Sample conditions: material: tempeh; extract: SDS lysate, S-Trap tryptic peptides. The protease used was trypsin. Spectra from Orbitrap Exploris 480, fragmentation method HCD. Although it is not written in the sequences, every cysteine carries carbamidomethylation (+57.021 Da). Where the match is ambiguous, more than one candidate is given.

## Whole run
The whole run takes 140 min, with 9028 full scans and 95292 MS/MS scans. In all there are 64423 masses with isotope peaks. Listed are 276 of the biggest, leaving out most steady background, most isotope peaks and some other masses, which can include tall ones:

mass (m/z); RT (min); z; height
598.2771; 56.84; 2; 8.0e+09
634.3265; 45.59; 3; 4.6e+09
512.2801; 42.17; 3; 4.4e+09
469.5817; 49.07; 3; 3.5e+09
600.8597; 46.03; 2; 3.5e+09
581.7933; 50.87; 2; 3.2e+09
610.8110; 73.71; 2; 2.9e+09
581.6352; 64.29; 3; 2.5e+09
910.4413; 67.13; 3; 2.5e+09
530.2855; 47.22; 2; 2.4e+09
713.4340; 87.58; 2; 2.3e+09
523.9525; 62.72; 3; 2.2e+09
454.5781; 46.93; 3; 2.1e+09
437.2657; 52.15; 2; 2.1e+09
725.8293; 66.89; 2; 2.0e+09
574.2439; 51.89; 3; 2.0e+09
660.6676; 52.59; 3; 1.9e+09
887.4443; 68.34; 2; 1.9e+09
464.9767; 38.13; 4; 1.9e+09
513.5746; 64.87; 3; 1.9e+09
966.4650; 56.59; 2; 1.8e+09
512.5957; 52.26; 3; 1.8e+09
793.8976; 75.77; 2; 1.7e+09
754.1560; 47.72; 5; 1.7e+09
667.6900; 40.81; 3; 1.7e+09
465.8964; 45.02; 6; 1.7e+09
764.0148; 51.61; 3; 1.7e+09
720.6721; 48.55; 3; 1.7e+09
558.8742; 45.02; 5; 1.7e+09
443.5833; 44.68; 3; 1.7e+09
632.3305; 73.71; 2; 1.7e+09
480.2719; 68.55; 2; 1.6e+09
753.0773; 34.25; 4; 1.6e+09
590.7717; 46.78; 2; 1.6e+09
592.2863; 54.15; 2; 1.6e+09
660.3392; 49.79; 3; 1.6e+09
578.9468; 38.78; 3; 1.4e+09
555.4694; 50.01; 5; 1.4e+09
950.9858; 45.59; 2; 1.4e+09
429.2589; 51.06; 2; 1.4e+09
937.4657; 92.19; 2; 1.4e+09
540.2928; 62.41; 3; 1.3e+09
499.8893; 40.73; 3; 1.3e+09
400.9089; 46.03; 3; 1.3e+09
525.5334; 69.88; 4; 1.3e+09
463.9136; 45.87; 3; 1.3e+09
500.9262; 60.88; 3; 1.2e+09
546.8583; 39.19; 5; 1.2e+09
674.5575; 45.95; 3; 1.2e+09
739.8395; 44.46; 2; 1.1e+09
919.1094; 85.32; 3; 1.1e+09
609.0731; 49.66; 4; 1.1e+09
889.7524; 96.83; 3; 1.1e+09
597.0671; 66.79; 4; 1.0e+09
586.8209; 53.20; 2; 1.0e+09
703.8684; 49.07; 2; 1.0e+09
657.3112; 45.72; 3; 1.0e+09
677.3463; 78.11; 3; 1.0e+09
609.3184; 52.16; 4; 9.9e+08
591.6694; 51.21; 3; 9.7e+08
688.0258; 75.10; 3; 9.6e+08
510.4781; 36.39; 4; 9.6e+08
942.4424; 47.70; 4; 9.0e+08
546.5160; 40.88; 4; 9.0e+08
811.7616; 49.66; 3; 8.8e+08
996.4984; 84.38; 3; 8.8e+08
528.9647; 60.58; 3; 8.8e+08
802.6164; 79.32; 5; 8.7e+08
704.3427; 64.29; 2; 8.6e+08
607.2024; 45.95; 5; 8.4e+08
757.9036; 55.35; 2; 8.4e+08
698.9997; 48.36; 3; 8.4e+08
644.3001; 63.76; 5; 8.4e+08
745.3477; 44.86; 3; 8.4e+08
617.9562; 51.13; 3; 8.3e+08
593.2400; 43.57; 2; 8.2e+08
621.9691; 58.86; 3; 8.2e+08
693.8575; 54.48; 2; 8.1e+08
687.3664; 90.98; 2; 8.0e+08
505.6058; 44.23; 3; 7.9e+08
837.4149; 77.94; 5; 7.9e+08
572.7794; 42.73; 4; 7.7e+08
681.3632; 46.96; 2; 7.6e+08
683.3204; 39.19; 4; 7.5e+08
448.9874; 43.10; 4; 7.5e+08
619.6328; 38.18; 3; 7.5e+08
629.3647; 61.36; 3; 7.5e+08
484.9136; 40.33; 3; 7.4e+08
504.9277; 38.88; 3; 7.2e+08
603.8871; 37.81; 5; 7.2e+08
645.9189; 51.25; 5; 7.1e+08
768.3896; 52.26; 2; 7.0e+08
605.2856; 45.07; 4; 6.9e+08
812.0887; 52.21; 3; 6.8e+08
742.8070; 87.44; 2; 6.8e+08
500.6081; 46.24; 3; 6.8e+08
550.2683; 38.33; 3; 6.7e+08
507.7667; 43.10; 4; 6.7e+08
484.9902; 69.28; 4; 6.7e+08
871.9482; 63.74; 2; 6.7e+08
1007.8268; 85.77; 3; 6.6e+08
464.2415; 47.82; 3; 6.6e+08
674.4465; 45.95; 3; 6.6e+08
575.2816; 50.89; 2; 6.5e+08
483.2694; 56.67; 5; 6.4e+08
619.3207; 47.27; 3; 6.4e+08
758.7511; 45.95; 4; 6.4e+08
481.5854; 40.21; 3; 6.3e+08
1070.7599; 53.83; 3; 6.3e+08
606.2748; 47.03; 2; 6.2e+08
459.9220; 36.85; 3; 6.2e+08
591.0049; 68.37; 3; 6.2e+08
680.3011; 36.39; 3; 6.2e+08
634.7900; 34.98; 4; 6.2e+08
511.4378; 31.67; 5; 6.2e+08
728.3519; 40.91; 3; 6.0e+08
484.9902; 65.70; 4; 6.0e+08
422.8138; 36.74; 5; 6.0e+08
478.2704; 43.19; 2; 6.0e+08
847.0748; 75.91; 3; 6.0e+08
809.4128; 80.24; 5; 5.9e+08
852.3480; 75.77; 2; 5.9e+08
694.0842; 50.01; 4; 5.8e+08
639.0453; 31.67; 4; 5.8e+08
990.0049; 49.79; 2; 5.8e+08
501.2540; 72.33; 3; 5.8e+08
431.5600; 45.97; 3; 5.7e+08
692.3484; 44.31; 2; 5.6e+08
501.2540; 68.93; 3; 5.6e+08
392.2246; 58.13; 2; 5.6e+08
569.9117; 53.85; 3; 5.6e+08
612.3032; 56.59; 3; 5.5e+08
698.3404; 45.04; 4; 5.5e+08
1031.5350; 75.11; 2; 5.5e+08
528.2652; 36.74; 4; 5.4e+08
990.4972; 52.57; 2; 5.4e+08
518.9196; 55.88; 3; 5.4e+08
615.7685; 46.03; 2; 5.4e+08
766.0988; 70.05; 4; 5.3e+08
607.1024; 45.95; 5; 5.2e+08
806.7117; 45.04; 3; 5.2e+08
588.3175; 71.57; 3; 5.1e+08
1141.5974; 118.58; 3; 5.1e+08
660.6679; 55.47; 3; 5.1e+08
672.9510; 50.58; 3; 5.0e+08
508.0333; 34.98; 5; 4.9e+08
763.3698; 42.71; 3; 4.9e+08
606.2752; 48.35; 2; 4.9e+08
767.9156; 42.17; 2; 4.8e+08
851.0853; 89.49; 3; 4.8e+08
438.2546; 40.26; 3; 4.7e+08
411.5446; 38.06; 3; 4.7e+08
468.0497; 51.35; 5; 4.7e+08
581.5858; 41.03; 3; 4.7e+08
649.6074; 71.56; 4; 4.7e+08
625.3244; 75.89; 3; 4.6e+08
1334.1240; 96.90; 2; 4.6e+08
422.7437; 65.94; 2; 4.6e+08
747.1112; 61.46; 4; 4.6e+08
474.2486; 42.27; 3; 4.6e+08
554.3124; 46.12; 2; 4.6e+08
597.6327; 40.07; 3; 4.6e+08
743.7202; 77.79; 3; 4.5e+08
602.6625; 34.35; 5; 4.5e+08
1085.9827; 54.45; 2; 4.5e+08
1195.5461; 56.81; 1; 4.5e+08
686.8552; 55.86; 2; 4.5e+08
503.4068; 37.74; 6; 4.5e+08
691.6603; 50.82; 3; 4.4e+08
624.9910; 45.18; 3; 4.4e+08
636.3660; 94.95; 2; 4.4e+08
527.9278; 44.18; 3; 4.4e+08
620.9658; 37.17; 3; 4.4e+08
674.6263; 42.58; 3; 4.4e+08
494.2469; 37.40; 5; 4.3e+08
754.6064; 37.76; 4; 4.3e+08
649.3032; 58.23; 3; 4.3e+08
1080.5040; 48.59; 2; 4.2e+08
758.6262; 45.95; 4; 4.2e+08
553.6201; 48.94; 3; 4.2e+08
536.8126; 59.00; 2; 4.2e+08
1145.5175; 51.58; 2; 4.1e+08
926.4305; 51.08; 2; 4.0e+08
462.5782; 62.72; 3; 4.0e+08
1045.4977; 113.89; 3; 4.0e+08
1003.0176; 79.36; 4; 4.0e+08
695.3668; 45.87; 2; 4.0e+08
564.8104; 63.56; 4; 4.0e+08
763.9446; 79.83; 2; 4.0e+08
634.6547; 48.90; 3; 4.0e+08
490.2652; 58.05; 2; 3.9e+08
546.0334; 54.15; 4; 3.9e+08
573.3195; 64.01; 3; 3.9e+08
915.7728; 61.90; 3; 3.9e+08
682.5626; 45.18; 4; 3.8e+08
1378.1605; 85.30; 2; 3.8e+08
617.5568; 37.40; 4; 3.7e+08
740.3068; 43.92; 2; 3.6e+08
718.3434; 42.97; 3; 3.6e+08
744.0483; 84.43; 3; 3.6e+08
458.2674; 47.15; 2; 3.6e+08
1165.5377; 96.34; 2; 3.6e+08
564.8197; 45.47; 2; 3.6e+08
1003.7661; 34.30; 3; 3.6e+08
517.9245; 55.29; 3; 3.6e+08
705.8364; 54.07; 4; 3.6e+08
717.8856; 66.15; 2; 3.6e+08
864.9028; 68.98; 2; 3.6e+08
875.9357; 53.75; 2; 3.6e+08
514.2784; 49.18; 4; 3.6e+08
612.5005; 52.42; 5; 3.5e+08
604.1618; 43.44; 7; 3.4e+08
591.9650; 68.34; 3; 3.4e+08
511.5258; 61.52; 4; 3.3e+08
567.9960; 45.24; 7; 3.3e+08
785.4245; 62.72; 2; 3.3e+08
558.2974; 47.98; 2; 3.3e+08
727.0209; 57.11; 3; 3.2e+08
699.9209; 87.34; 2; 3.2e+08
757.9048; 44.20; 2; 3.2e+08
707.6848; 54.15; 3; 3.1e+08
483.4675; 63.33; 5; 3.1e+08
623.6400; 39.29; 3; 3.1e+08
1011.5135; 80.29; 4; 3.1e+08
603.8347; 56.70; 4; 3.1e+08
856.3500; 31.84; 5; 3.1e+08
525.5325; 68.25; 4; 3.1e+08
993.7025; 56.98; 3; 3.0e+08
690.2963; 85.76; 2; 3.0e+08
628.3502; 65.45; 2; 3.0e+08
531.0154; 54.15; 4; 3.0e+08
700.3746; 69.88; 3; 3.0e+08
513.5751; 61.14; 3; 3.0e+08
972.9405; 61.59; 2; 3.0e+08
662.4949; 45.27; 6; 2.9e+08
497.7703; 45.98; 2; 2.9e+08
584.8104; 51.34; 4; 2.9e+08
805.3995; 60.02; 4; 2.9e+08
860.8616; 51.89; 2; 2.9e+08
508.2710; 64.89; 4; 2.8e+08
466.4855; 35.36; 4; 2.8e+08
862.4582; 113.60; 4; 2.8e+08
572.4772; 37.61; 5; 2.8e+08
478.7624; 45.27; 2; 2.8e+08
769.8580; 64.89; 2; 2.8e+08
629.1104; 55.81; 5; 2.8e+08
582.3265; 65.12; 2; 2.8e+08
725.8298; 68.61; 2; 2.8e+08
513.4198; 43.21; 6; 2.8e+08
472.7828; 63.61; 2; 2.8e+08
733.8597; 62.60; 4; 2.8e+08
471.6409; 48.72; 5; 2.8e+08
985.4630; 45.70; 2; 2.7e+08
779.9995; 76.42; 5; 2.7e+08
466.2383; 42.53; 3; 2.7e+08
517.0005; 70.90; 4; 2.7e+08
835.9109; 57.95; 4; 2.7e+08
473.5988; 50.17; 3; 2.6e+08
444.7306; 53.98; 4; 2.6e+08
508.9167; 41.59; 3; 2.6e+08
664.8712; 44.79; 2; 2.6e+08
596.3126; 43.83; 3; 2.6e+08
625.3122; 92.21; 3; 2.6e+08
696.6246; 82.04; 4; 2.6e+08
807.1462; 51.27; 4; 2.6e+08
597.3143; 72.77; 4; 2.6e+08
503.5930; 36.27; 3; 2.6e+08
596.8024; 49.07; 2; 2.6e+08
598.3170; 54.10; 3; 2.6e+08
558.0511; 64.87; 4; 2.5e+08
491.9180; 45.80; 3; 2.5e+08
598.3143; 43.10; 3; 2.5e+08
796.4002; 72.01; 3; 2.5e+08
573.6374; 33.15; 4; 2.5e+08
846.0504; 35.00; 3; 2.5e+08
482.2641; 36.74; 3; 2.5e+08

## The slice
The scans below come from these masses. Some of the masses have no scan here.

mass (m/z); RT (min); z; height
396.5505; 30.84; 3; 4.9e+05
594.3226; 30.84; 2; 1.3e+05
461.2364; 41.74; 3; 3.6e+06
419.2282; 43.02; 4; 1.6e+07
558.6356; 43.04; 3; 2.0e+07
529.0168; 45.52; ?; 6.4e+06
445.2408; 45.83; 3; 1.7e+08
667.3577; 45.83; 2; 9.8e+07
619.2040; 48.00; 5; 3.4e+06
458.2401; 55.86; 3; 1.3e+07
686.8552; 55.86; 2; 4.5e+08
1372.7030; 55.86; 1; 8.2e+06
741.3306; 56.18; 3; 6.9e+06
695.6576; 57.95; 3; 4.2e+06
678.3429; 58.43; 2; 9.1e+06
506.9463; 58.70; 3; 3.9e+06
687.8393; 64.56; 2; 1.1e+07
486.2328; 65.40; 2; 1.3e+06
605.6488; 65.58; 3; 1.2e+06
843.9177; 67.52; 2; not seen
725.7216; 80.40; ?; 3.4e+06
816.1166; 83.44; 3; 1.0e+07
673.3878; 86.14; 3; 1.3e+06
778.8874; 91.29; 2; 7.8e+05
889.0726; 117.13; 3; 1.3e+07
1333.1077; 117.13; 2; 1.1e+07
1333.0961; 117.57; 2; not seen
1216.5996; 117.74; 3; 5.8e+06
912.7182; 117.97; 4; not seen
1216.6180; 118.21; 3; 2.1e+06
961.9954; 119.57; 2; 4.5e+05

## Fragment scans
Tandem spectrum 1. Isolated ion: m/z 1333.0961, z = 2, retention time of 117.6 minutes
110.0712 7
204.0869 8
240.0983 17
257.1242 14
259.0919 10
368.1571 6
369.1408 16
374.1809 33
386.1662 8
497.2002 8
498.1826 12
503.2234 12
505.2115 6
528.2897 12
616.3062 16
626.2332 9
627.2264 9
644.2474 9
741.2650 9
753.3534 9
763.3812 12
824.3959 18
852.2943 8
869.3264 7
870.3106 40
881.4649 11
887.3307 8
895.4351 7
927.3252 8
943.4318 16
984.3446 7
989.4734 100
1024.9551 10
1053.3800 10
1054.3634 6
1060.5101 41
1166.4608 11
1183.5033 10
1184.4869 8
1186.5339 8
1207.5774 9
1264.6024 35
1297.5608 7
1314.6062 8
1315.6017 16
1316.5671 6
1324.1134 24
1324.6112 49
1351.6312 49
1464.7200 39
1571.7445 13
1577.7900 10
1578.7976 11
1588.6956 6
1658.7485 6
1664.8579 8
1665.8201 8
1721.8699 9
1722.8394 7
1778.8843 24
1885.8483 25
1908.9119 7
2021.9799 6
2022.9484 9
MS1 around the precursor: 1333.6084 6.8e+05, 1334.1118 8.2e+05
Fragment matches: 374.1809 y3 +HAF, 503.2234 y4 +E, 616.3062 y5 +L, 763.3812 y6 +F, 989.4734 y8 +PE, 1060.5101 y9 +A, 1207.5774 y10 +F, 1264.6024 y11 +G, 1351.6312 y12 +S, 1464.7200 y13 +L, 1577.7900 y14 +I, 1664.8579 y15 +S, 1721.8699 y16 +G, 1778.8843 y17 +G, 2021.9799 y19 +NE, 257.1242 b2 +QQ, 386.1662 b3 +E, 644.2474 b5 +EE, 887.3307 b7 +NE, 1314.6062 b12, 240.0983 b2-NH3, 368.1571 b3-H2O, 369.1408 b3-NH3, 497.2002 b4-H2O, 498.1826 b4-NH3, 626.2332 b5-H2O, 627.2264 b5-NH3, 741.2650 b6-NH3, 869.3264 b7-H2O, 870.3106 b7-NH3, 927.3252 b8-NH3, 984.3446 b9-NH3, 1183.5033 b11-H2O, 1184.4869 b11-NH3, 1297.5608 b12-NH3, 1588.6956 b15-NH3, 1658.7485 b16-H2O, 1324.1134 p-H2O^2+, 1324.6112 p-NH3^2+, 259.0919 int. EE, 753.3534 int. PEFLEH, 110.0712 immonium H, 1578.7976 y14 M+1
Best candidate: QQEEENEGGSILSGFAPEFLEHAF (0.90)

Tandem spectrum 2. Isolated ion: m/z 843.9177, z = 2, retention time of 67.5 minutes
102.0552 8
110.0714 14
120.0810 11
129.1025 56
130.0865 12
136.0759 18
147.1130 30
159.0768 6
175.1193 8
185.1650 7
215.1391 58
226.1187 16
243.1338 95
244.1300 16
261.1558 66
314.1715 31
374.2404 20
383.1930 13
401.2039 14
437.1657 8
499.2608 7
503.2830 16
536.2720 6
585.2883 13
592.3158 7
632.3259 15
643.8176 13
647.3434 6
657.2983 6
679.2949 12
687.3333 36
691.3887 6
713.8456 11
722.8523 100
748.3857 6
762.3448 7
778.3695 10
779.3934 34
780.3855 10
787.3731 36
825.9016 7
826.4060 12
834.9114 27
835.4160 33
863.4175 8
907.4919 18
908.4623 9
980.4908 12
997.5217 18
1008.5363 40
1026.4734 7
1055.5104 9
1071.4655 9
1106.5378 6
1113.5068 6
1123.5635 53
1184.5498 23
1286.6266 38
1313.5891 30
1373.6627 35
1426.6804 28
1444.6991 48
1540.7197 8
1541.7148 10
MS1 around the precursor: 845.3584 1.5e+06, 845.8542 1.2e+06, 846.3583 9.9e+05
Fragment matches: 147.1130 y1 +K, 261.1558 y2 +N, 374.2404 y3 +I, 503.2830 y4 +E, 632.3259 y5 +E, 779.3934 y6 +F, 907.4919 y7 +K, 1008.5363 y8 +T, 1123.5635 y9 +D, 1286.6266 y10 +Y, 643.8176 y10^2+, 1373.6627 y11 +S, 687.3333 y11^2+, 1444.6991 y12 +A, 722.8523 y12^2+, 787.3731 y13^2+ +E, 243.1338 b2 +LE, 314.1715 b3 +A, 401.2039 b4 +S, 679.2949 b6 +YD, 1055.5104 b9 +TKF, 1184.5498 b10 +E, 1313.5891 b11 +E, 657.2983 b11^2+, 1426.6804 b12 +I, 713.8456 b12^2+, 1540.7197 b13 +N, 129.1025 y1-H2O, 130.0865 y1-NH3, 244.1300 y2-NH3, 1106.5378 y9-NH3, 778.3695 y13-H2O^2+, 383.1930 b4-H2O, 215.1391 a2, 834.9114 p-H2O^2+, 159.0768 int. AS, 437.1657 int. ASYD, 102.0552 immonium E, 120.0810 immonium F, 136.0759 immonium Y, 835.4160 p-H2O^2+ M+1, 1541.7148 b13 M+1
Best candidate: LEASYDTKFEEINK (0.99)

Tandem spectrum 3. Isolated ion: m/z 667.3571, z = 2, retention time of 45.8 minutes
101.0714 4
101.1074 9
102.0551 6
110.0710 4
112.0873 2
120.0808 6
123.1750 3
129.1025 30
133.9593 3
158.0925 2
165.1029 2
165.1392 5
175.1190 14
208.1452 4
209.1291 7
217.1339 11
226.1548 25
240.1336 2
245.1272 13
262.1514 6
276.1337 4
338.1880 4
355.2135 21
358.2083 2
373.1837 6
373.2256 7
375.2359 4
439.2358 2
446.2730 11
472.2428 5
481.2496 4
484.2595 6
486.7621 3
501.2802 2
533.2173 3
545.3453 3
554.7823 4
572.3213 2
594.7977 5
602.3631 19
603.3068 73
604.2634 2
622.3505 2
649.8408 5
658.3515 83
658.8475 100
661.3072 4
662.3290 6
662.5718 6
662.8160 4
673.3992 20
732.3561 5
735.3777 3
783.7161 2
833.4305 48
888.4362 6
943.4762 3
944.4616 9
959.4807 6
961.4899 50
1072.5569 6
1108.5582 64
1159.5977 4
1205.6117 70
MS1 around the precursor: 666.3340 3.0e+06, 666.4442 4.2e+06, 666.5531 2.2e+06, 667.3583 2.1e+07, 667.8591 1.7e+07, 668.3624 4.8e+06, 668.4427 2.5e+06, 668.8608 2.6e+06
Fragment matches: 175.1190 y1 +R, 262.1514 y2 +S, 375.2359 y3 +L, 446.2730 y4 +A, 545.3453 y5 +V, 602.3631 y6 +G, 673.3992 y7 +A, 833.4305 y8 +C, 961.4899 y9 +Q, 481.2496 y9^2+, 1108.5582 y10 +F, 554.7823 y10^2+, 1205.6117 y11 +P, 603.3068 y11^2+, 226.1548 b2 +KP, 373.2256 b3 +F, 501.2802 b4 +Q, 661.3072 b5 +C, 732.3561 b6 +A, 888.4362 b8 +GV, 959.4807 b9 +A, 1072.5569 b10 +L, 1159.5977 b11 +S, 158.0925 y1-NH3, 245.1272 y2-NH3, 358.2083 y3-NH3, 943.4762 y9-H2O, 944.4616 y9-NH3, 472.2428 y9-H2O^2+, 594.7977 y11-NH3^2+, 208.1452 b2-H2O, 209.1291 b2-NH3, 355.2135 b3-H2O, 484.2595 b4-NH3, 101.1074 a1, 658.3515 p-H2O^2+, 658.8475 p-NH3^2+, 276.1337 int. FQ, 533.2173 int. PFQC, 101.0714 immonium Q, 112.0873 immonium R-NH3, 120.0808 immonium F
Best candidate: KPFQCAGVALSR (0.99)

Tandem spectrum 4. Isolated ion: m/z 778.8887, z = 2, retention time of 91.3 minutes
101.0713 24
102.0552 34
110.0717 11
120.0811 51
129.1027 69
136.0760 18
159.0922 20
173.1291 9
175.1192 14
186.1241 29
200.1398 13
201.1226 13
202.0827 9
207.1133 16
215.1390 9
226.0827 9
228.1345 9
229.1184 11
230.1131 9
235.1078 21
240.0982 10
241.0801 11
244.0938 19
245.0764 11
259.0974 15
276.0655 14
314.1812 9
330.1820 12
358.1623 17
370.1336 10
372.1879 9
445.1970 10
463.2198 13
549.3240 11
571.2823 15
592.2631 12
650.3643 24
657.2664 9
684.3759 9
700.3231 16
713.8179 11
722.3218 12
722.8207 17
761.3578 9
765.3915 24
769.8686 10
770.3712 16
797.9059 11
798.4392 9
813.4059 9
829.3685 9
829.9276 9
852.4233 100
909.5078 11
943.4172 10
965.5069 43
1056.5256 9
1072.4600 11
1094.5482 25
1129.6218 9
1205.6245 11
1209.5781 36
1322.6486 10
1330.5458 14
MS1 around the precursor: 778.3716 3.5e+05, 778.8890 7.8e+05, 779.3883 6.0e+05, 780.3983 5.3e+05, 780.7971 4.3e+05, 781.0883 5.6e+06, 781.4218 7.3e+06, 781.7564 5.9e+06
Fragment matches: 175.1192 y1 +R, 650.3643 y6, 765.3915 y7 +D, 852.4233 y8 +S, 965.5069 y9 +I, 1094.5482 y10 +E, 1209.5781 y11 +D, 235.1078 b2 +FS, 463.2198 b4 +LD, 592.2631 b5 +E, 330.1820 b3-H2O, 207.1133 a2, 770.3712 p-NH3^2+, 173.1291 int. SL-CO, 201.1226 int. SL, 229.1184 int. LD, 230.1131 int. TGA, 245.0764 int. DE, 358.1623 int. LDE, 445.1970 int. SLDE, 102.0552 immonium E, 120.0811 immonium F
Best candidate: FSLDEISDTGAFVR (0.99)

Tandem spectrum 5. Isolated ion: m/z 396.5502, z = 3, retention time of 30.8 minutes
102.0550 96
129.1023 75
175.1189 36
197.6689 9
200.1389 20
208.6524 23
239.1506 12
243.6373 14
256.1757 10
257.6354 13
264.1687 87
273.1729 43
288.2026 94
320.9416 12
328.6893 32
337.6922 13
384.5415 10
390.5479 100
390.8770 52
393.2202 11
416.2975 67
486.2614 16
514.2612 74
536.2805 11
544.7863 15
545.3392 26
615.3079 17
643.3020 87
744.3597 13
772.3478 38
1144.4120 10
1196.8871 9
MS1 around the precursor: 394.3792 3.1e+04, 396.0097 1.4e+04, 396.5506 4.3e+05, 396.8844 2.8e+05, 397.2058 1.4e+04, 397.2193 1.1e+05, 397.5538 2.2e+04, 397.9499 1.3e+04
Fragment matches: 175.1189 y1 +R, 288.2026 y2 +L, 416.2975 y3 +K, 208.6524 y3^2+, 545.3392 y4 +E, 273.1729 y4^2+, 337.6922 y5^2+ +E, 544.7863 y8^2+ +REE, 256.1757 b2 +VR, 514.2612 b4 +EE, 257.6354 b4^2+, 643.3020 b5 +E, 772.3478 b6 +E, 200.1389 y3-NH3^2+, 264.1687 y4-H2O^2+, 328.6893 y5-H2O^2+, 536.2805 y8-NH3^2+, 239.1506 b2-NH3, 615.3079 a5, 390.5479 p-H2O^3+, 390.8770 p-NH3^3+, 102.0550 immonium E
Best candidate: VREEEEKLR (0.99)

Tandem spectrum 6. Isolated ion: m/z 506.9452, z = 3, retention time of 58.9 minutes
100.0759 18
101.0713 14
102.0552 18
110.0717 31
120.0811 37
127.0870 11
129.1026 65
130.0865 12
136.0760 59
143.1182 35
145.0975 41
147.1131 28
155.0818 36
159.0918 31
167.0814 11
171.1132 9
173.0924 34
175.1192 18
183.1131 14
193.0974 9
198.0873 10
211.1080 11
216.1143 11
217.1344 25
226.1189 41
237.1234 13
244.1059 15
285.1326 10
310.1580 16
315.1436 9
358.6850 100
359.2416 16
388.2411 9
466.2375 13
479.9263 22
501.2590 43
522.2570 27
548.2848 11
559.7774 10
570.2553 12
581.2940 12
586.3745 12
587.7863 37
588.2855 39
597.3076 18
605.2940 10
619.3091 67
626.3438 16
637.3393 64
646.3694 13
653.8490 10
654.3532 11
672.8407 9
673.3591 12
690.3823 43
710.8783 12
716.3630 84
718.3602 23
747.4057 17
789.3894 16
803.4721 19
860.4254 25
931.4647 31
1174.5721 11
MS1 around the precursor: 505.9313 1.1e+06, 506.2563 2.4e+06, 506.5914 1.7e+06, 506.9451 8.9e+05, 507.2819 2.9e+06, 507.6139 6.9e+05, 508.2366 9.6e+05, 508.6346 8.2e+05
Fragment matches: 147.1131 y1 +K, 522.2570 y4 +PYD, 619.3091 y5 +P, 310.1580 y5^2+, 716.3630 y6 +P, 358.6850 y6^2+, 690.3823 b6, 803.4721 b7 +I, 129.1026 y1-H2O, 130.0865 y1-NH3, 673.3591 b6-NH3, 570.2553 int. PPPYD, 102.0552 immonium E, 136.0760 immonium Y
Best candidate: LKVYEGIPPPYDK (0.90)
Probably mixed in: ATAVGWAAAHFSAEK (3+), giving 173.0924 b2, 581.2940 y5, 789.3894 y7, 860.4254 y8, 931.4647 y9, 1174.5721 y11

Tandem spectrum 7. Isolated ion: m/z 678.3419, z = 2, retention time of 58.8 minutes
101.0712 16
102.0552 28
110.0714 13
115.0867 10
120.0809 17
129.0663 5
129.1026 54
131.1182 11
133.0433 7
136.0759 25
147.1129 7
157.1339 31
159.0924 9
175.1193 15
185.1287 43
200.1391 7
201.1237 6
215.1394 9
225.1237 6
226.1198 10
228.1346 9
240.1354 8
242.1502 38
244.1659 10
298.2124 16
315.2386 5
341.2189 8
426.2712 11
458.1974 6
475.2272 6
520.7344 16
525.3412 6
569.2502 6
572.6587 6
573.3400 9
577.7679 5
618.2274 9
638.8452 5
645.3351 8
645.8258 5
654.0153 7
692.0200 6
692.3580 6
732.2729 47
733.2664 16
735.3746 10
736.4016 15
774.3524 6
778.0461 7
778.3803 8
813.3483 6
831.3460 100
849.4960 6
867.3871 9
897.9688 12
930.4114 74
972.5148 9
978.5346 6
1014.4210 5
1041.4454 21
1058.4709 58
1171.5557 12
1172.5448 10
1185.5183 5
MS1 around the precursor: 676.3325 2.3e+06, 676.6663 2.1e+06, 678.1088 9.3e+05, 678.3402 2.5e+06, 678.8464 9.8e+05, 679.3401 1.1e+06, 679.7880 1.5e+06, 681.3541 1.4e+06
Fragment matches: 175.1193 y1 +R, 475.2272 y4 +NGE, 732.2729 y6 +N[Ammonia-loss]C, 831.3460 y7 +V, 930.4114 y8 +V, 1058.4709 y9 +Q, 1171.5557 y10 +I, 185.1287 b2 +AL, 298.2124 b3 +I, 426.2712 b4 +Q, 525.3412 b5 +V, 458.1974 y4-NH3, 618.2274 y5-NH3, 1041.4454 y9-NH3, 520.7344 y9-H2O^2+, 577.7679 y10-NH3^2+, 157.1339 a2, 200.1391 int. QV-CO, 228.1346 int. QV, 242.1502 int. IQ, 341.2189 int. IQV, 101.0712 immonium Q, 102.0552 immonium E, 133.0433 immonium C(cam)
Best candidate: ALIQVVN[Ammonia-loss]CNGER (0.40); alternatively ALIQVVNCN[Ammonia-loss]GER (0.35)

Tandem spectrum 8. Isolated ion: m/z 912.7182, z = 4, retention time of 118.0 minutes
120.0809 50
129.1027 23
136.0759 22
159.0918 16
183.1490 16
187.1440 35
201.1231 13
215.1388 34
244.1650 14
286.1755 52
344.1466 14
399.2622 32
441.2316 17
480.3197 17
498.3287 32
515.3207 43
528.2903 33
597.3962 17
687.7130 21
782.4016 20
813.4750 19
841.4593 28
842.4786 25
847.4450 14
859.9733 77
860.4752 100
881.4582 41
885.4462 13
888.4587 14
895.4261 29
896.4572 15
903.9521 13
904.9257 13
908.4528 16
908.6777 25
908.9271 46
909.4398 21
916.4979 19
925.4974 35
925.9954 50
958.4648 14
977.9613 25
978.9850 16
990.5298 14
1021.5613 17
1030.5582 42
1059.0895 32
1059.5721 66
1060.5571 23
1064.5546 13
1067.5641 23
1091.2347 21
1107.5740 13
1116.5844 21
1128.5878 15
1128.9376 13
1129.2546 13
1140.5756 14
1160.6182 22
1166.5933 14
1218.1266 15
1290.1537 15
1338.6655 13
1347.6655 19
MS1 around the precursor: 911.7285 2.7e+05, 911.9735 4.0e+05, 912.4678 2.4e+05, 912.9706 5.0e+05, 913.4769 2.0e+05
Fragment matches: 515.3207 y5, 813.4750 y8 +ANI, 859.9733 y15^2+, 925.4974 y16^2+ +M, 1030.5582 y18^2+ +PI, 1116.5844 y20^2+ +DG, 215.1388 b2 +TL, 286.1755 b3 +A, 399.2622 b4 +L, 498.3287 b5 +V, 597.3962 b6 +V, 841.4593 b8 +ED, 129.1027 y1-H2O, 201.1231 y4-NH3^2+, 916.4979 y16-H2O^2+, 1021.5613 y18-H2O^2+, 1107.5740 y20-H2O^2+, 480.3197 b5-H2O, 187.1440 a2, 344.1466 int. VED, 159.0918 immonium W, 860.4752 y15^2+ M+1, 925.9954 y16^2+ M+1
Best candidate: TLALVVEDIDGSDSDGPIMPWTHWVVANIPATVK with an M+1 precursor (0.90)

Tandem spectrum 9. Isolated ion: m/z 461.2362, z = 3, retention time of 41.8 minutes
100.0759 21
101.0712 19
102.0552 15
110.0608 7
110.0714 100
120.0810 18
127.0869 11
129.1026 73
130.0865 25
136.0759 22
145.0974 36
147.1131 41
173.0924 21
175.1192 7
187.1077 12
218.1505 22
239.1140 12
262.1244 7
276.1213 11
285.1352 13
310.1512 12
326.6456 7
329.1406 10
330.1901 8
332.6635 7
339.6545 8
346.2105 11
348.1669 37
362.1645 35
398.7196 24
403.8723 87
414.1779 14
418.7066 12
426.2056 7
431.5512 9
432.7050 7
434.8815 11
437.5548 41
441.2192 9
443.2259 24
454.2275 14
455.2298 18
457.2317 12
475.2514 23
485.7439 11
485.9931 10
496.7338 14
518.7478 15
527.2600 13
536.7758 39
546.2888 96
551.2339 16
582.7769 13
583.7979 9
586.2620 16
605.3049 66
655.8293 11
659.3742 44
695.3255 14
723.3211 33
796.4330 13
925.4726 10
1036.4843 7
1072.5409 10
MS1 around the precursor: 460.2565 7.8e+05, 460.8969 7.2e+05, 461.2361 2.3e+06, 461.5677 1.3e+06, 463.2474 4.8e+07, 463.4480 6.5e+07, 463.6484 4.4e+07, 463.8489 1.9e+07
Fragment matches: 147.1131 y1 +K, 218.1505 y2 +A, 346.2105 y3 +Q, 475.2514 y4 +E, 546.2888 y5 +A, 659.3742 y6 +L, 330.1901 y6^2+, 796.4330 y7 +H, 398.7196 y7^2+, 925.4726 y8 +E, 1072.5409 y9 +F, 536.7758 y9^2+, 605.3049 y10^2+ +H, 403.8723 y10^3+, 655.8293 y11^2+ +T, 437.5548 y11^3+, 173.0924 b2 +AT, 310.1512 b3 +H, 586.2620 b5 +FE, 723.3211 b6 +H, 362.1645 b6^2+, 418.7066 b7^2+ +L, 454.2275 b8^2+ +A, 1036.4843 b9 +E, 518.7478 b9^2+, 582.7769 b10^2+ +Q, 129.1026 y1-H2O, 130.0865 y1-NH3, 145.0974 a2, 695.3255 a6, 455.2298 p-H2O^3+, 239.1140 int. TH, 285.1352 int. HF, 414.1779 int. HFE, 527.2600 int. FEHL, 551.2339 int. HFEH, 101.0712 immonium Q, 102.0552 immonium E, 110.0714 immonium H, 120.0810 immonium F
Best candidate: ATHFEHLAEQAK (0.99)

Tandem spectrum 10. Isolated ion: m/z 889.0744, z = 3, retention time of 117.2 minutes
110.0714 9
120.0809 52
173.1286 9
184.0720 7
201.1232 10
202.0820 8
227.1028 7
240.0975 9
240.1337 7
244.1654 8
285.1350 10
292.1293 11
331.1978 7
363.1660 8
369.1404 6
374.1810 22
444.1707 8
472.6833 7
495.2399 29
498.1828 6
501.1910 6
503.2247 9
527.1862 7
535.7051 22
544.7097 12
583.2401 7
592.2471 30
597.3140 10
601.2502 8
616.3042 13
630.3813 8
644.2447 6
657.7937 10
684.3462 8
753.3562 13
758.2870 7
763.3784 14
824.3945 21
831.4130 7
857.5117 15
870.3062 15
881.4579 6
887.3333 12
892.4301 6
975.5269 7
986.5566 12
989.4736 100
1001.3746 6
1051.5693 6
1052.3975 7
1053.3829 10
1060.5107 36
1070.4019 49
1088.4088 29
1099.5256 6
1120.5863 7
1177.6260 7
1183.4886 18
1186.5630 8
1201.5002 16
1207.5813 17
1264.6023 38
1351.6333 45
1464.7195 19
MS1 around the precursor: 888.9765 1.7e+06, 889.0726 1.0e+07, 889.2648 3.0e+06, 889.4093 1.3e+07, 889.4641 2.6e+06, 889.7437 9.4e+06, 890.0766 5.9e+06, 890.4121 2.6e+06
The same neutral mass as scan 1, at another charge and at about the same time. Shared peaks include scan 1's y5, y6, y8, y9, y10, y11, y12 and y13.
Fragment matches: 374.1810 y3 +HAF, 503.2247 y4 +E, 616.3042 y5 +L, 763.3784 y6 +F, 892.4301 y7 +E, 989.4736 y8 +P, 495.2399 y8^2+, 1060.5107 y9 +A, 1207.5813 y10 +F, 1264.6023 y11 +G, 1351.6333 y12 +S, 1464.7195 y13 +L, 644.2447 b5, 758.2870 b6 +N, 887.3333 b7 +E, 1001.3746 b9 +GG, 1088.4088 b10 +S, 1201.5002 b11 +I, 240.0975 b2-NH3, 369.1404 b3-NH3, 498.1828 b4-NH3, 870.3062 b7-NH3, 1070.4019 b10-H2O, 1183.4886 b11-H2O, 173.1286 int. SI-CO, 184.0720 int. GGS-H2O, 201.1232 int. SI, 202.0820 int. GGS, 227.1028 int. PE, 292.1293 int. SGF, 363.1660 int. SGFA, 753.3562 int. PEFLEH, 110.0714 immonium H, 120.0809 immonium F
Best candidate: QQEEENEGGSILSGFAPEFLEHAF (0.99)

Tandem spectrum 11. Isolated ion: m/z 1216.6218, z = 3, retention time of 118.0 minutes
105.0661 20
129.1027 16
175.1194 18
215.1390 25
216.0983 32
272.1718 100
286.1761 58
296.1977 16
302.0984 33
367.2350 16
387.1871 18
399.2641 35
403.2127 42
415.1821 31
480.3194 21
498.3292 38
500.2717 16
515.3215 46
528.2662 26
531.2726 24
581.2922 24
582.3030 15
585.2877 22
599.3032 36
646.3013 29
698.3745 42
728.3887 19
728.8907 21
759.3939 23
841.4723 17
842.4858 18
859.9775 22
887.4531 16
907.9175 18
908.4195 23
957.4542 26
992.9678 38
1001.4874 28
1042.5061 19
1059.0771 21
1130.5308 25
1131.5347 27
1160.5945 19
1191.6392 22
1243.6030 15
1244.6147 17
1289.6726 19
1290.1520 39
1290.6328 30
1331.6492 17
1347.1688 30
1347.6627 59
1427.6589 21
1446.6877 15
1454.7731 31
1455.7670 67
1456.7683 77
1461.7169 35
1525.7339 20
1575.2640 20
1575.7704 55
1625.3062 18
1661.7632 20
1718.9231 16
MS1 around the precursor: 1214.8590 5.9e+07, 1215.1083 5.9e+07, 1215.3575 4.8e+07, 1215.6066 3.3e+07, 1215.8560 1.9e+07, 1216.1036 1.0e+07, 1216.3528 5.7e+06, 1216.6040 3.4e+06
Fragment matches: 515.3215 y5, 1718.9231 y15, 859.9775 y15^2+, 1059.0771 y19^2+, 1347.1688 y25^2+, 1525.7339 y28^2+ +EDI, 1575.2640 y29^2+ +V, 215.1390 b2 +TL, 286.1761 b3 +A, 399.2641 b4 +L, 498.3292 b5 +V, 841.4723 b8 +VED, 129.1027 y1-H2O, 480.3194 b5-H2O, 415.1821 int. MPW, 528.2662 int. IMPW, 1347.6627 y25^2+ M+1, 1575.7704 y29^2+ M+1
Best candidate: TLALVVEDIDGSDSDGPIMPWTHWVVANIPATVK with an M+1 precursor (0.85); alternatively TLALVVEDIDGSDSDGPIMPWTHWVVAN[Deamidated]IPATVK (0.05)

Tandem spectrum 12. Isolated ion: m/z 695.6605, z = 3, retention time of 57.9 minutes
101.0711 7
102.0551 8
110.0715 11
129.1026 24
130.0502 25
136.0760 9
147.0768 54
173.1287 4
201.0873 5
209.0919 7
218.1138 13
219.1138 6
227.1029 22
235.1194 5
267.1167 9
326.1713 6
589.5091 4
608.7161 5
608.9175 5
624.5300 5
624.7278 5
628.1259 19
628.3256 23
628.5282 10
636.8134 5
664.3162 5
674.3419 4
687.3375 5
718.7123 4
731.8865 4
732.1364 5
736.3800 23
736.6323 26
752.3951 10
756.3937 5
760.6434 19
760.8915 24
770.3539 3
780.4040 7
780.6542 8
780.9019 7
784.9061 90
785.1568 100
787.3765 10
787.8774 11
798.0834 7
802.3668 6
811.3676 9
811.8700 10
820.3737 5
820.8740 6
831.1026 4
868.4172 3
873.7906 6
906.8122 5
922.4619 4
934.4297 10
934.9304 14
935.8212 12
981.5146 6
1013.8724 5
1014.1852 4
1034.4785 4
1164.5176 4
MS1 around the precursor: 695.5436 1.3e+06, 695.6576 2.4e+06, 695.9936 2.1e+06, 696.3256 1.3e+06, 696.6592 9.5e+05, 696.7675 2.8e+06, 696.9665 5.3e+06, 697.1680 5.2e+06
Fragment matches: 147.0768 y1 +Q, 218.1138 y2 +A, 820.3737 b15^2+, 934.4297 b17^2+ +ID, 130.0502 y1-NH3, 201.0873 y2-NH3, 687.3375 y7-H2O, 811.3676 b15-H2O^2+, 811.8700 b15-NH3^2+, 868.4172 b16-NH3^2+, 267.1167 a2, 101.0711 immonium Q, 110.0715 immonium H, 136.0760 immonium Y, 820.8740 b15^2+ M+1, 934.9304 b17^2+ M+1
Best candidate: YMPNHAMTPHISGTTIDAQ (0.60)

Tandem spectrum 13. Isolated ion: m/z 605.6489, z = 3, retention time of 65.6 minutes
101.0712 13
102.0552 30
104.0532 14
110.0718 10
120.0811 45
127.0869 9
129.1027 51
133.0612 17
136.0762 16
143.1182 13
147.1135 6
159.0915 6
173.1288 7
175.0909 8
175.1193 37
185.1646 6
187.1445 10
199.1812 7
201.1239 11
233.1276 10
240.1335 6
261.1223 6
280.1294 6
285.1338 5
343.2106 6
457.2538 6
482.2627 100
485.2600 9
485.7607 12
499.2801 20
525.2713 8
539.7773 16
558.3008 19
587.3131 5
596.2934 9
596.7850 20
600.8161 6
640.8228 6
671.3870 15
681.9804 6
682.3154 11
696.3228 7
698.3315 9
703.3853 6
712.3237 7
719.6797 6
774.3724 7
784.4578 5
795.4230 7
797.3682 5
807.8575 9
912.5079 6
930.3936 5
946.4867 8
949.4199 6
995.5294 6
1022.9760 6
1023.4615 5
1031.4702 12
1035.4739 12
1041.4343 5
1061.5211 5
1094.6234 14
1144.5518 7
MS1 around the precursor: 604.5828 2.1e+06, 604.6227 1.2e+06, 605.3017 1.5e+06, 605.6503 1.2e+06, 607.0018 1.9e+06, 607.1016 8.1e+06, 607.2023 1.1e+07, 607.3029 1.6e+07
Fragment matches: 175.1193 y1 +R, 343.2106 y3 +PA, 457.2538 y4 +N, 558.3008 y5 +T, 671.3870 y6 +L, 784.4578 y7 +I, 1031.4702 b9, 1144.5518 b10 +I, 102.0552 immonium E, 120.0811 immonium F
Best candidate: KSEPEPSFEILTNPAR (0.90)

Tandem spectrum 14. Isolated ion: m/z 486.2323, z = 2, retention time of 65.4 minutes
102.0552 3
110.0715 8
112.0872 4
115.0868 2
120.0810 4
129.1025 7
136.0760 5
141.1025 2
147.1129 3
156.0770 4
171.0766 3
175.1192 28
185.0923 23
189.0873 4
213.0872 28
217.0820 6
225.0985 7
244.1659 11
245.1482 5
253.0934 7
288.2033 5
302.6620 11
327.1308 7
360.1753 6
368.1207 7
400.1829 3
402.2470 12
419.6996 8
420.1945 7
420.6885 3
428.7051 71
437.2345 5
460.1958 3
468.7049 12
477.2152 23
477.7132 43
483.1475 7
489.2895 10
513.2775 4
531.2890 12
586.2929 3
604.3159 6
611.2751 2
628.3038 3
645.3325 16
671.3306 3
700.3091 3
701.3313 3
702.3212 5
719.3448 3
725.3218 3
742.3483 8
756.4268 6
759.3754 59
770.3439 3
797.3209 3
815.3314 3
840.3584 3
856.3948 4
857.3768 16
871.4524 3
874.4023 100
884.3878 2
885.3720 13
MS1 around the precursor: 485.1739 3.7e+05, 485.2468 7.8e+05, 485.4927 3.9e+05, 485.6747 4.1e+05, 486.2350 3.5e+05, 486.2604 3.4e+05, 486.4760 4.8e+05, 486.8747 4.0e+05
Fragment matches: 175.1192 y1 +R, 288.2033 y2 +L, 402.2470 y3 +N, 531.2890 y4 +E, 645.3325 y5 +N, 759.3754 y6 +N, 874.4023 y7 +D, 213.0872 b2 +PD, 327.1308 b3 +N, 513.2775 y4-H2O, 628.3038 y5-NH3, 742.3483 y6-NH3, 856.3948 y7-H2O, 857.3768 y7-NH3, 185.0923 a2, 477.7132 p-NH3^2+, 102.0552 immonium E, 112.0872 immonium R-NH3
Best candidate: PDNNENLR (0.99)

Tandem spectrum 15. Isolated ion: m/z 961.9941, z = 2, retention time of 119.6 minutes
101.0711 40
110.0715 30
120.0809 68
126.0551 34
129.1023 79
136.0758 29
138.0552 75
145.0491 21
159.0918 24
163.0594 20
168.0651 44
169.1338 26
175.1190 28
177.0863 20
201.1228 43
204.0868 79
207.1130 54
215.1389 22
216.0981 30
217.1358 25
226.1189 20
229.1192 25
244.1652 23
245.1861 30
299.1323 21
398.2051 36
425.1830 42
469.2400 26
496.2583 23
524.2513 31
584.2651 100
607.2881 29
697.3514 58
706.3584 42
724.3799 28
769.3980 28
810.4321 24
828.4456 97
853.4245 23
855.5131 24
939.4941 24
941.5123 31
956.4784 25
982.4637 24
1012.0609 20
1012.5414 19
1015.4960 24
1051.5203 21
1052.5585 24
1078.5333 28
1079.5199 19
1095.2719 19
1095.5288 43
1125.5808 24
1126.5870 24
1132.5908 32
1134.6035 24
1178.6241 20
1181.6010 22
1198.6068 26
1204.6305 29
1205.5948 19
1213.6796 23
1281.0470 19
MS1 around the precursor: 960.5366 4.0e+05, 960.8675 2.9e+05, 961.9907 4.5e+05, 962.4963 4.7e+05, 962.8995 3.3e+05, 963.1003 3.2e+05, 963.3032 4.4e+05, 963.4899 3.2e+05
Fragment matches: 245.1861 y2 +LL, 828.4456 y8, 941.5123 y9 +L, 425.1830 b3 +FYN, 524.2513 b4 +V, 724.3799 b6 +TV, 853.4245 b7 +E, 982.4637 b8 +E, 1095.5288 b9 +L, 810.4321 y8-H2O, 1052.5585 y10-H2O, 1181.6010 y11-H2O, 607.2881 b5-H2O, 706.3584 b6-H2O, 496.2583 a4, 398.2051 int. PSNV, 469.2400 int. PSNVA, 584.2651 int. PSNVAD, 120.0809 immonium F, 136.0758 immonium Y
Best candidate: FYNVTVEELPSNVADLL (0.90)

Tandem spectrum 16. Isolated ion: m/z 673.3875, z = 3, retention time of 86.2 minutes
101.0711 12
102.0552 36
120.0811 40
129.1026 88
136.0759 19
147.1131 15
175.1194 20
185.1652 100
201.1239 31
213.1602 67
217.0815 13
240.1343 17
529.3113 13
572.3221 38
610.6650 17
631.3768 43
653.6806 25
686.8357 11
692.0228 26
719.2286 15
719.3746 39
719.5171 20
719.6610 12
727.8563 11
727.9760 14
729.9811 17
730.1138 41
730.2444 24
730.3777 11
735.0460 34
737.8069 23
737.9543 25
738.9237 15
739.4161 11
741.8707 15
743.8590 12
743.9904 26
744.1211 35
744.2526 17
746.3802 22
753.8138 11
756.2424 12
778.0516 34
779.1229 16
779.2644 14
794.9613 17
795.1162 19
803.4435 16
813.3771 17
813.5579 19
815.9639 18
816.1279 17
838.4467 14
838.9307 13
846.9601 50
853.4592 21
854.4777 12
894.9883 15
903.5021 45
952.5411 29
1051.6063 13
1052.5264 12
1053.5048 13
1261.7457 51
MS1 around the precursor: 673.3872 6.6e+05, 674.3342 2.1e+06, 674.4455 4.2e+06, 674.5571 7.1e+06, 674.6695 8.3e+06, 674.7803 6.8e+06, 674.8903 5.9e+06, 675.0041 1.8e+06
Fragment matches: 175.1194 y1 +R, 952.5411 y7, 1051.6063 y8 +V, 1261.7457 y10 +PL, 631.3768 y10^2+, 738.9237 y12^2+ +NT, 803.4435 y13^2+ +E, 846.9601 y14^2+ +S, 903.5021 y15^2+ +L, 213.1602 b2 +LV, 838.4467 y14-NH3^2+, 894.9883 y15-NH3^2+, 185.1652 a2, 101.0711 immonium Q, 102.0552 immonium E, 120.0811 immonium F
Best candidate: LVLSENTPLVVQFQKFR (0.99)

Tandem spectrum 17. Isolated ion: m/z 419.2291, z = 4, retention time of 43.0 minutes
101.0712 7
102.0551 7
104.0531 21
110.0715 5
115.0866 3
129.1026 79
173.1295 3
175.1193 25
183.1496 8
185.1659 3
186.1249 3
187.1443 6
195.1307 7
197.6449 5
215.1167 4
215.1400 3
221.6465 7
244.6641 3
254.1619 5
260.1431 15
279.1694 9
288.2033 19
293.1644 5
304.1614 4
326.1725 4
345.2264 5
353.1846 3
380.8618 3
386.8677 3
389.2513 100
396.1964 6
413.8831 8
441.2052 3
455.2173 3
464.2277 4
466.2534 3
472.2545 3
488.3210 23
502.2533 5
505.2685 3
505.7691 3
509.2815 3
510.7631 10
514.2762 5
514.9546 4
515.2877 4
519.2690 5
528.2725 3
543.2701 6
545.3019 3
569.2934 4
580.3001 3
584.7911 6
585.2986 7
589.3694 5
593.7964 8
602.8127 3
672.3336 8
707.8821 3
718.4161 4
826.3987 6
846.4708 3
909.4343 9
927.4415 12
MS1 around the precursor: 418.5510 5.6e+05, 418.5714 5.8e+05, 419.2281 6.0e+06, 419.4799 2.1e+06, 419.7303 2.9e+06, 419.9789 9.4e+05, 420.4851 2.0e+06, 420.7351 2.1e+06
Fragment matches: 175.1193 y1 +R, 288.2033 y2 +I, 389.2513 y3 +T, 195.1307 y3^2+, 488.3210 y4 +V, 244.6641 y4^2+, 589.3694 y5 +T, 718.4161 y6 +E, 846.4708 y7 +Q, 545.3019 y9^2+ +DK, 602.8127 y10^2+ +D, 707.8821 y12^2+ +PI, 472.2545 y12^3+, 514.9546 y13^3+ +K, 260.1431 b2 +MK, 543.2701 b9^2+, 593.7964 b10^2+ +T, 396.1964 b10^3+, 186.1249 y3-H2O^2+, 584.7911 b10-H2O^2+, 187.1443 int. TI-CO, 215.1400 int. TI, 326.1725 int. PID, 569.2934 int. PIDDK, 101.0712 immonium Q, 102.0551 immonium E, 104.0531 immonium M, 515.2877 y13^3+ M+1
Best candidate: MKPIDDKQETVTIR (0.99)

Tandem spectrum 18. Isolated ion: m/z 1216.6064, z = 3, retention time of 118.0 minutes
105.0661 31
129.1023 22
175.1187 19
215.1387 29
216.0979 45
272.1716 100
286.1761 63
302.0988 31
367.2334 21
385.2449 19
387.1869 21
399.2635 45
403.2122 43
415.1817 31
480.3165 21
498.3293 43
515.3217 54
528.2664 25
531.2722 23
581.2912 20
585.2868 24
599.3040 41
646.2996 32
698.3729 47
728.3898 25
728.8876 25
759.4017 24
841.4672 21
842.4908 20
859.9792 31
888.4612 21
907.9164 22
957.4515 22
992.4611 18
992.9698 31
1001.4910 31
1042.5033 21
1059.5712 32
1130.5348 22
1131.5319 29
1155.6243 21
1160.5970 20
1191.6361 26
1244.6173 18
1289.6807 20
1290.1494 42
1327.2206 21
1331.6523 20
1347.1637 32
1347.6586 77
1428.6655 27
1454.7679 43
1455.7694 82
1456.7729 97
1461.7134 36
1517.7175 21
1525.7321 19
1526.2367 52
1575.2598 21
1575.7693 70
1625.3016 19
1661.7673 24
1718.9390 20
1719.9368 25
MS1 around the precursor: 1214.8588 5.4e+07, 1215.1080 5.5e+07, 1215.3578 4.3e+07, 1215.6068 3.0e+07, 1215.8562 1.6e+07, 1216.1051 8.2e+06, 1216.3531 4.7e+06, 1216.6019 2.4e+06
Fragment matches: 515.3217 y5, 1719.9368 y15, 1059.5712 y19^2+, 1160.5970 y21^2+ +SD, 1290.1494 y24^2+ +GSD, 1347.6586 y25^2+ +D, 1461.7134 y27^2+ +DI, 1526.2367 y28^2+ +E, 1575.7693 y29^2+ +V, 1625.3016 y30^2+ +V, 215.1387 b2 +TL, 286.1761 b3 +A, 399.2635 b4 +L, 498.3293 b5 +V, 841.4672 b8 +VED, 129.1023 y1-H2O, 1517.7175 y28-NH3^2+, 480.3165 b5-H2O, 415.1817 int. MPW, 528.2664 int. IMPW
Best candidate: TLALVVEDIDGSDSDGPIMPWTHWVVAN[Deamidated]IPATVK (0.35)

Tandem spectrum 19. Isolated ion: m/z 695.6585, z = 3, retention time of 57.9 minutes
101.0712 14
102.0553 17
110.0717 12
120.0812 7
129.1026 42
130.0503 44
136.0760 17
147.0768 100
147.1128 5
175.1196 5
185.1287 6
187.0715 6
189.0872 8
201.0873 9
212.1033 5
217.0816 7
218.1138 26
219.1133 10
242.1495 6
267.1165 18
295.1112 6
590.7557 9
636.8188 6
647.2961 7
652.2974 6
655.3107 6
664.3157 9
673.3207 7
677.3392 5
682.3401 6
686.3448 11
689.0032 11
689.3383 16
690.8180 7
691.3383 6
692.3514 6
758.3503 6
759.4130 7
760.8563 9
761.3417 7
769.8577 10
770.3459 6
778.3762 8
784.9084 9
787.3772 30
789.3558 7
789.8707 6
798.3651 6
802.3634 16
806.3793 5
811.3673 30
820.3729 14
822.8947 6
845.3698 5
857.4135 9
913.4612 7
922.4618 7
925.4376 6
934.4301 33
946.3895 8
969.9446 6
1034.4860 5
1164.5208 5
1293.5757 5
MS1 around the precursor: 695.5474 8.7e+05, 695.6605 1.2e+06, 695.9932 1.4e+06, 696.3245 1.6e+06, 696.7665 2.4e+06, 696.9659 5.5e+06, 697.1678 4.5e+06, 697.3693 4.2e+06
Fragment matches: 147.0768 y1 +Q, 218.1138 y2 +A, 295.1112 b2 +YM, 946.3895 b8, 590.7557 b10^2+ +PH, 1293.5757 b11 +I, 647.2961 b11^2+, 690.8180 b12^2+ +S, 769.8577 b14^2+ +GT, 820.3729 b15^2+ +T, 934.4301 b17^2+ +ID, 969.9446 b18^2+ +A, 130.0503 y1-NH3, 201.0873 y2-NH3, 761.3417 b14-NH3^2+, 811.3673 b15-H2O^2+, 267.1165 a2, 187.0715 int. DA, 212.1033 int. PN, 101.0712 immonium Q, 110.0717 immonium H, 136.0760 immonium Y
Best candidate: YMPNHAMTPHISGTTIDAQ (0.99)

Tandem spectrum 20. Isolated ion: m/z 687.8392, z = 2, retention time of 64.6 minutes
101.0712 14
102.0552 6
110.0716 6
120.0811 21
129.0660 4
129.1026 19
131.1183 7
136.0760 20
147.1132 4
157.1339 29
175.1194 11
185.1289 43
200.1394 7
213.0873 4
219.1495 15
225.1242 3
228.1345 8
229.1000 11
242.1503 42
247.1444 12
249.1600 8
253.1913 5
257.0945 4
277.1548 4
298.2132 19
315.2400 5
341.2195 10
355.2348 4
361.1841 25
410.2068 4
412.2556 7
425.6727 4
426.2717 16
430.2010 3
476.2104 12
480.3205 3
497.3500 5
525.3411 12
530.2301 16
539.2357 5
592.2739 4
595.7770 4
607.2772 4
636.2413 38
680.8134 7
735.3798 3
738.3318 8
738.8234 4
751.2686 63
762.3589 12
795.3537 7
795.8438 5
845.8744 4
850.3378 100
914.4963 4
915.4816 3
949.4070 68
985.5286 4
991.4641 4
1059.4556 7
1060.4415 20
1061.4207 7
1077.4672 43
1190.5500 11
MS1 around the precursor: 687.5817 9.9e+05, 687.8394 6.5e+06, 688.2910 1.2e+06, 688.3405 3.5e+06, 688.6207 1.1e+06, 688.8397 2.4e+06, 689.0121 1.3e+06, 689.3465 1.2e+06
Fragment matches: 175.1194 y1 +R, 361.1841 y3 +GE, 476.2104 y4 +N[Deamidated], 636.2413 y5 +C, 751.2686 y6 +N[Deamidated], 850.3378 y7 +V, 425.6727 y7^2+, 949.4070 y8 +V, 1077.4672 y9 +Q, 539.2357 y9^2+, 1190.5500 y10 +I, 595.7770 y10^2+, 185.1289 b2 +AL, 298.2132 b3 +I, 426.2717 b4 +Q, 525.3411 b5 +V, 1059.4556 y9-H2O, 1060.4415 y9-NH3, 530.2301 y9-H2O^2+, 157.1339 a2, 200.1394 int. QV-CO, 228.1345 int. QV, 242.1503 int. IQ, 341.2195 int. IQV, 355.2348 int. LIQ, 101.0712 immonium Q, 102.0552 immonium E
Best candidate: ALIQVVN[Deamidated]CN[Deamidated]GER (0.99)

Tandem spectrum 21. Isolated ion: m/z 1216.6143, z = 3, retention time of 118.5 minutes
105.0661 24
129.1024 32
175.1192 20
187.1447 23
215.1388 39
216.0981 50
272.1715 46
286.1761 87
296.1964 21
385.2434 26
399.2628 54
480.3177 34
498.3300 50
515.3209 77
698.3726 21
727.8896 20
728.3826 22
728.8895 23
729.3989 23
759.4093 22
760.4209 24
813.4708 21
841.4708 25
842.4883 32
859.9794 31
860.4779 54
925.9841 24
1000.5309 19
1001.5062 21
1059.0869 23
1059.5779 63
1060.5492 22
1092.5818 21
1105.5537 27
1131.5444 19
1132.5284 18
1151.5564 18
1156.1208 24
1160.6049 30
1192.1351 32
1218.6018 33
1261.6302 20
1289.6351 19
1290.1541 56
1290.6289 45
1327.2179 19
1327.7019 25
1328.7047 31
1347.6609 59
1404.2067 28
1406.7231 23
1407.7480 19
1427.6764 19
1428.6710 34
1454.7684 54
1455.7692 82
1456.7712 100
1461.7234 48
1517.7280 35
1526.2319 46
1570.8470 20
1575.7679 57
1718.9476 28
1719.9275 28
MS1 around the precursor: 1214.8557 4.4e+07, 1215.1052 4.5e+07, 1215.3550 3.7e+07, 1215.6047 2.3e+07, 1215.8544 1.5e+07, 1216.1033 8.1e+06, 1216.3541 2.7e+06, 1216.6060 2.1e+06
Fragment matches: 515.3209 y5, 1719.9275 y15, 860.4779 y15^2+, 925.9841 y16^2+ +M, 1059.5779 y19^2+ +GPI, 1160.6049 y21^2+ +SD, 1261.6302 y23^2+ +SD, 1290.1541 y24^2+ +G, 1347.6609 y25^2+ +D, 1404.2067 y26^2+ +I, 1461.7234 y27^2+ +D, 1526.2319 y28^2+ +E, 1575.7679 y29^2+ +V, 215.1388 b2 +TL, 286.1761 b3 +A, 399.2628 b4 +L, 498.3300 b5 +V, 841.4708 b8 +VED, 129.1024 y1-H2O, 1517.7280 y28-NH3^2+, 480.3177 b5-H2O, 187.1447 a2, 813.4708 a8
Best candidate: TLALVVEDIDGSDSDGPIMPWTHWVVAN[Deamidated]IPATVK (0.65)

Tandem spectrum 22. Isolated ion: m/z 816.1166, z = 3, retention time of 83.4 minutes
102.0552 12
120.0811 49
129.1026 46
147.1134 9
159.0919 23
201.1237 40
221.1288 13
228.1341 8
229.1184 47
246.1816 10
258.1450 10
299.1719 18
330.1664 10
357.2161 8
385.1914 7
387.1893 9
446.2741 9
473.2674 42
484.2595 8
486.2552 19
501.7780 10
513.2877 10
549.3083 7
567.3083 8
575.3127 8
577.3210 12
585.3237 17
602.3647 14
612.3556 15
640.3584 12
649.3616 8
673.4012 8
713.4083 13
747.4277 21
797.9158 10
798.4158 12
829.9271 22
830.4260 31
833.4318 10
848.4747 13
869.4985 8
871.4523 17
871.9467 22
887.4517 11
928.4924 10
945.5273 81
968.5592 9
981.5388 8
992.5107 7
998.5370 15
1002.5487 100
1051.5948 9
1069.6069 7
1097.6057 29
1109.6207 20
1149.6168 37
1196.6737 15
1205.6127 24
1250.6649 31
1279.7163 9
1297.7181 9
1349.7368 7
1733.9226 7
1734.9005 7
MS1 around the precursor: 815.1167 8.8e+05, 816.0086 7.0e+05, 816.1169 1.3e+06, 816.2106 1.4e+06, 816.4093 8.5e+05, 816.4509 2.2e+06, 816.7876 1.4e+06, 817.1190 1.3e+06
Fragment matches: 147.1134 y1 +K, 246.1816 y2 +V, 577.3210 y5 +TTE, 747.4277 y7 +GL, 848.4747 y8 +T, 945.5273 y9 +P, 473.2674 y9^2+, 1002.5487 y10 +G, 501.7780 y10^2+, 1149.6168 y11 +F, 575.3127 y11^2+, 1250.6649 y12 +T, 1349.7368 y13 +V, 1733.9226 y17, 1109.6207 y22^2+, 229.1184 b2 +VE, 330.1664 b3 +T, 387.1893 b4 +G, 486.2552 b5 +V, 585.3237 b6 +V, 357.2161 b7^2+ +K, 998.5370 b10 +PGM, 1097.6057 b11 +V, 549.3083 b11^2+, 1196.6737 b12 +V, 1297.7181 b13 +T, 649.3616 b13^2+, 129.1026 y1-H2O, 928.4924 y9-NH3, 1279.7163 b13-H2O, 640.3584 b13-H2O^2+, 201.1237 a2, 1069.6069 a11, 258.1450 int. TGV, 385.1914 int. PGMV, 484.2595 int. PGMVV, 102.0552 immonium E, 120.0811 immonium F
Best candidate: VETGVVKPGMVVTFGPTGLTTEVK (0.99)

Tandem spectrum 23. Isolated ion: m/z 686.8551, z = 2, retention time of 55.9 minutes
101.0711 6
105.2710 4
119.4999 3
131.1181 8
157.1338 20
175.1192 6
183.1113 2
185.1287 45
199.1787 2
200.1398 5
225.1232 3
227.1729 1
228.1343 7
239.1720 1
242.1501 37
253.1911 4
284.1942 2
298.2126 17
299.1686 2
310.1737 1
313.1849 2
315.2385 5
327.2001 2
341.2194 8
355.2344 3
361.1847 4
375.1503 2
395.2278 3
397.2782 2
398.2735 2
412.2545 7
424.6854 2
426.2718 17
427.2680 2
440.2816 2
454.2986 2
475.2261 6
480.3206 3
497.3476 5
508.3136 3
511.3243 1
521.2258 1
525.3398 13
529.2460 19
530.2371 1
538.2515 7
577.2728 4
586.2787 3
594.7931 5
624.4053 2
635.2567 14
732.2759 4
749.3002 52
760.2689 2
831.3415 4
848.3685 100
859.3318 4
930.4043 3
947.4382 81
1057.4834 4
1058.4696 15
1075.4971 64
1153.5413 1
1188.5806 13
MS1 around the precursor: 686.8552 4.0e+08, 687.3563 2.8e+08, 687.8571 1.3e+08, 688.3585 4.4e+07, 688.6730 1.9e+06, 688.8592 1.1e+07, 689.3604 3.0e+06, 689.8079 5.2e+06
Relative to scan 20, the neutral mass is about 1.97 Da lighter. Shared peaks include scan 20's b2, b3, b4, b5, y1 and y3. Shifted by that mass, divided by the ion's charge: that scan's y6 to 749.3002, y7 to 848.3685, y7^2+ to 424.6854, y8 to 947.4382, y9 to 1075.4971.
Fragment matches: 175.1192 y1 +R, 361.1847 y3 +GE, 475.2261 y4 +N, 635.2567 y5 +C, 749.3002 y6 +N, 375.1503 y6^2+, 848.3685 y7 +V, 424.6854 y7^2+, 947.4382 y8 +V, 1075.4971 y9 +Q, 538.2515 y9^2+, 1188.5806 y10 +I, 594.7931 y10^2+, 185.1287 b2 +AL, 298.2126 b3 +I, 426.2718 b4 +Q, 525.3398 b5 +V, 624.4053 b6 +V, 732.2759 y6-NH3, 831.3415 y7-NH3, 930.4043 y8-NH3, 1057.4834 y9-H2O, 1058.4696 y9-NH3, 529.2460 y9-H2O^2+, 586.2787 y10-NH3^2+, 508.3136 b5-NH3, 157.1338 a2, 398.2735 a4, 497.3476 a5, 200.1398 int. QV-CO, 228.1343 int. QV, 242.1501 int. IQ, 313.1849 int. VVN, 327.2001 int. QVV, 341.2194 int. IQV, 355.2344 int. LIQ, 101.0711 immonium Q
Best candidate: ALIQVVNCNGER (0.99)

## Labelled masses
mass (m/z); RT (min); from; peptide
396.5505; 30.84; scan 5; VREEEEKLR
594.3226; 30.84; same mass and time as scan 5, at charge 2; VREEEEKLR
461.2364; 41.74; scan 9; ATHFEHLAEQAK
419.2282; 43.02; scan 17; MKPIDDKQETVTIR
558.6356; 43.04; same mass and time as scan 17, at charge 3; MKPIDDKQETVTIR
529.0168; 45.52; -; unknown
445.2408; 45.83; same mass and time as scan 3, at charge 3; KPFQCAGVALSR
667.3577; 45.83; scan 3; KPFQCAGVALSR
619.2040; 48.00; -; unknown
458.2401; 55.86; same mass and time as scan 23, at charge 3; ALIQVVNCNGER
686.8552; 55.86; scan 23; ALIQVVNCNGER
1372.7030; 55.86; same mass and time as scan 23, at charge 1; ALIQVVNCNGER
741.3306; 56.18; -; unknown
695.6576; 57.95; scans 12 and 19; YMPNHAMTPHISGTTIDAQ
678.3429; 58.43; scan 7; ALIQVVN[Ammonia-loss]CNGER (only a guess)
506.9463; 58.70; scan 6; LKVYEGIPPPYDK
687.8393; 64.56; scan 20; ALIQVVN[Deamidated]CN[Deamidated]GER
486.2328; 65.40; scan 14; PDNNENLR
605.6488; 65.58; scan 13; KSEPEPSFEILTNPAR
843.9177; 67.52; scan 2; LEASYDTKFEEINK
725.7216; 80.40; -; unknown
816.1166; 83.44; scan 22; VETGVVKPGMVVTFGPTGLTTEVK
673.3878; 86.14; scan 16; LVLSENTPLVVQFQKFR
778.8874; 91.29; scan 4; FSLDEISDTGAFVR
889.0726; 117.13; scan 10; QQEEENEGGSILSGFAPEFLEHAF
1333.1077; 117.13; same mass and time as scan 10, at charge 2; QQEEENEGGSILSGFAPEFLEHAF
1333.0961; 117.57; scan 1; QQEEENEGGSILSGFAPEFLEHAF
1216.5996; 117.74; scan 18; TLALVVEDIDGSDSDGPIMPWTHWVVAN[Deamidated]IPATVK (only a guess)
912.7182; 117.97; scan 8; TLALVVEDIDGSDSDGPIMPWTHWVVANIPATVK with an M+1 precursor
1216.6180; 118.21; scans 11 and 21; TLALVVEDIDGSDSDGPIMPWTHWVVANIPATVK with an M+1 precursor
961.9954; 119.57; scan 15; FYNVTVEELPSNVADLL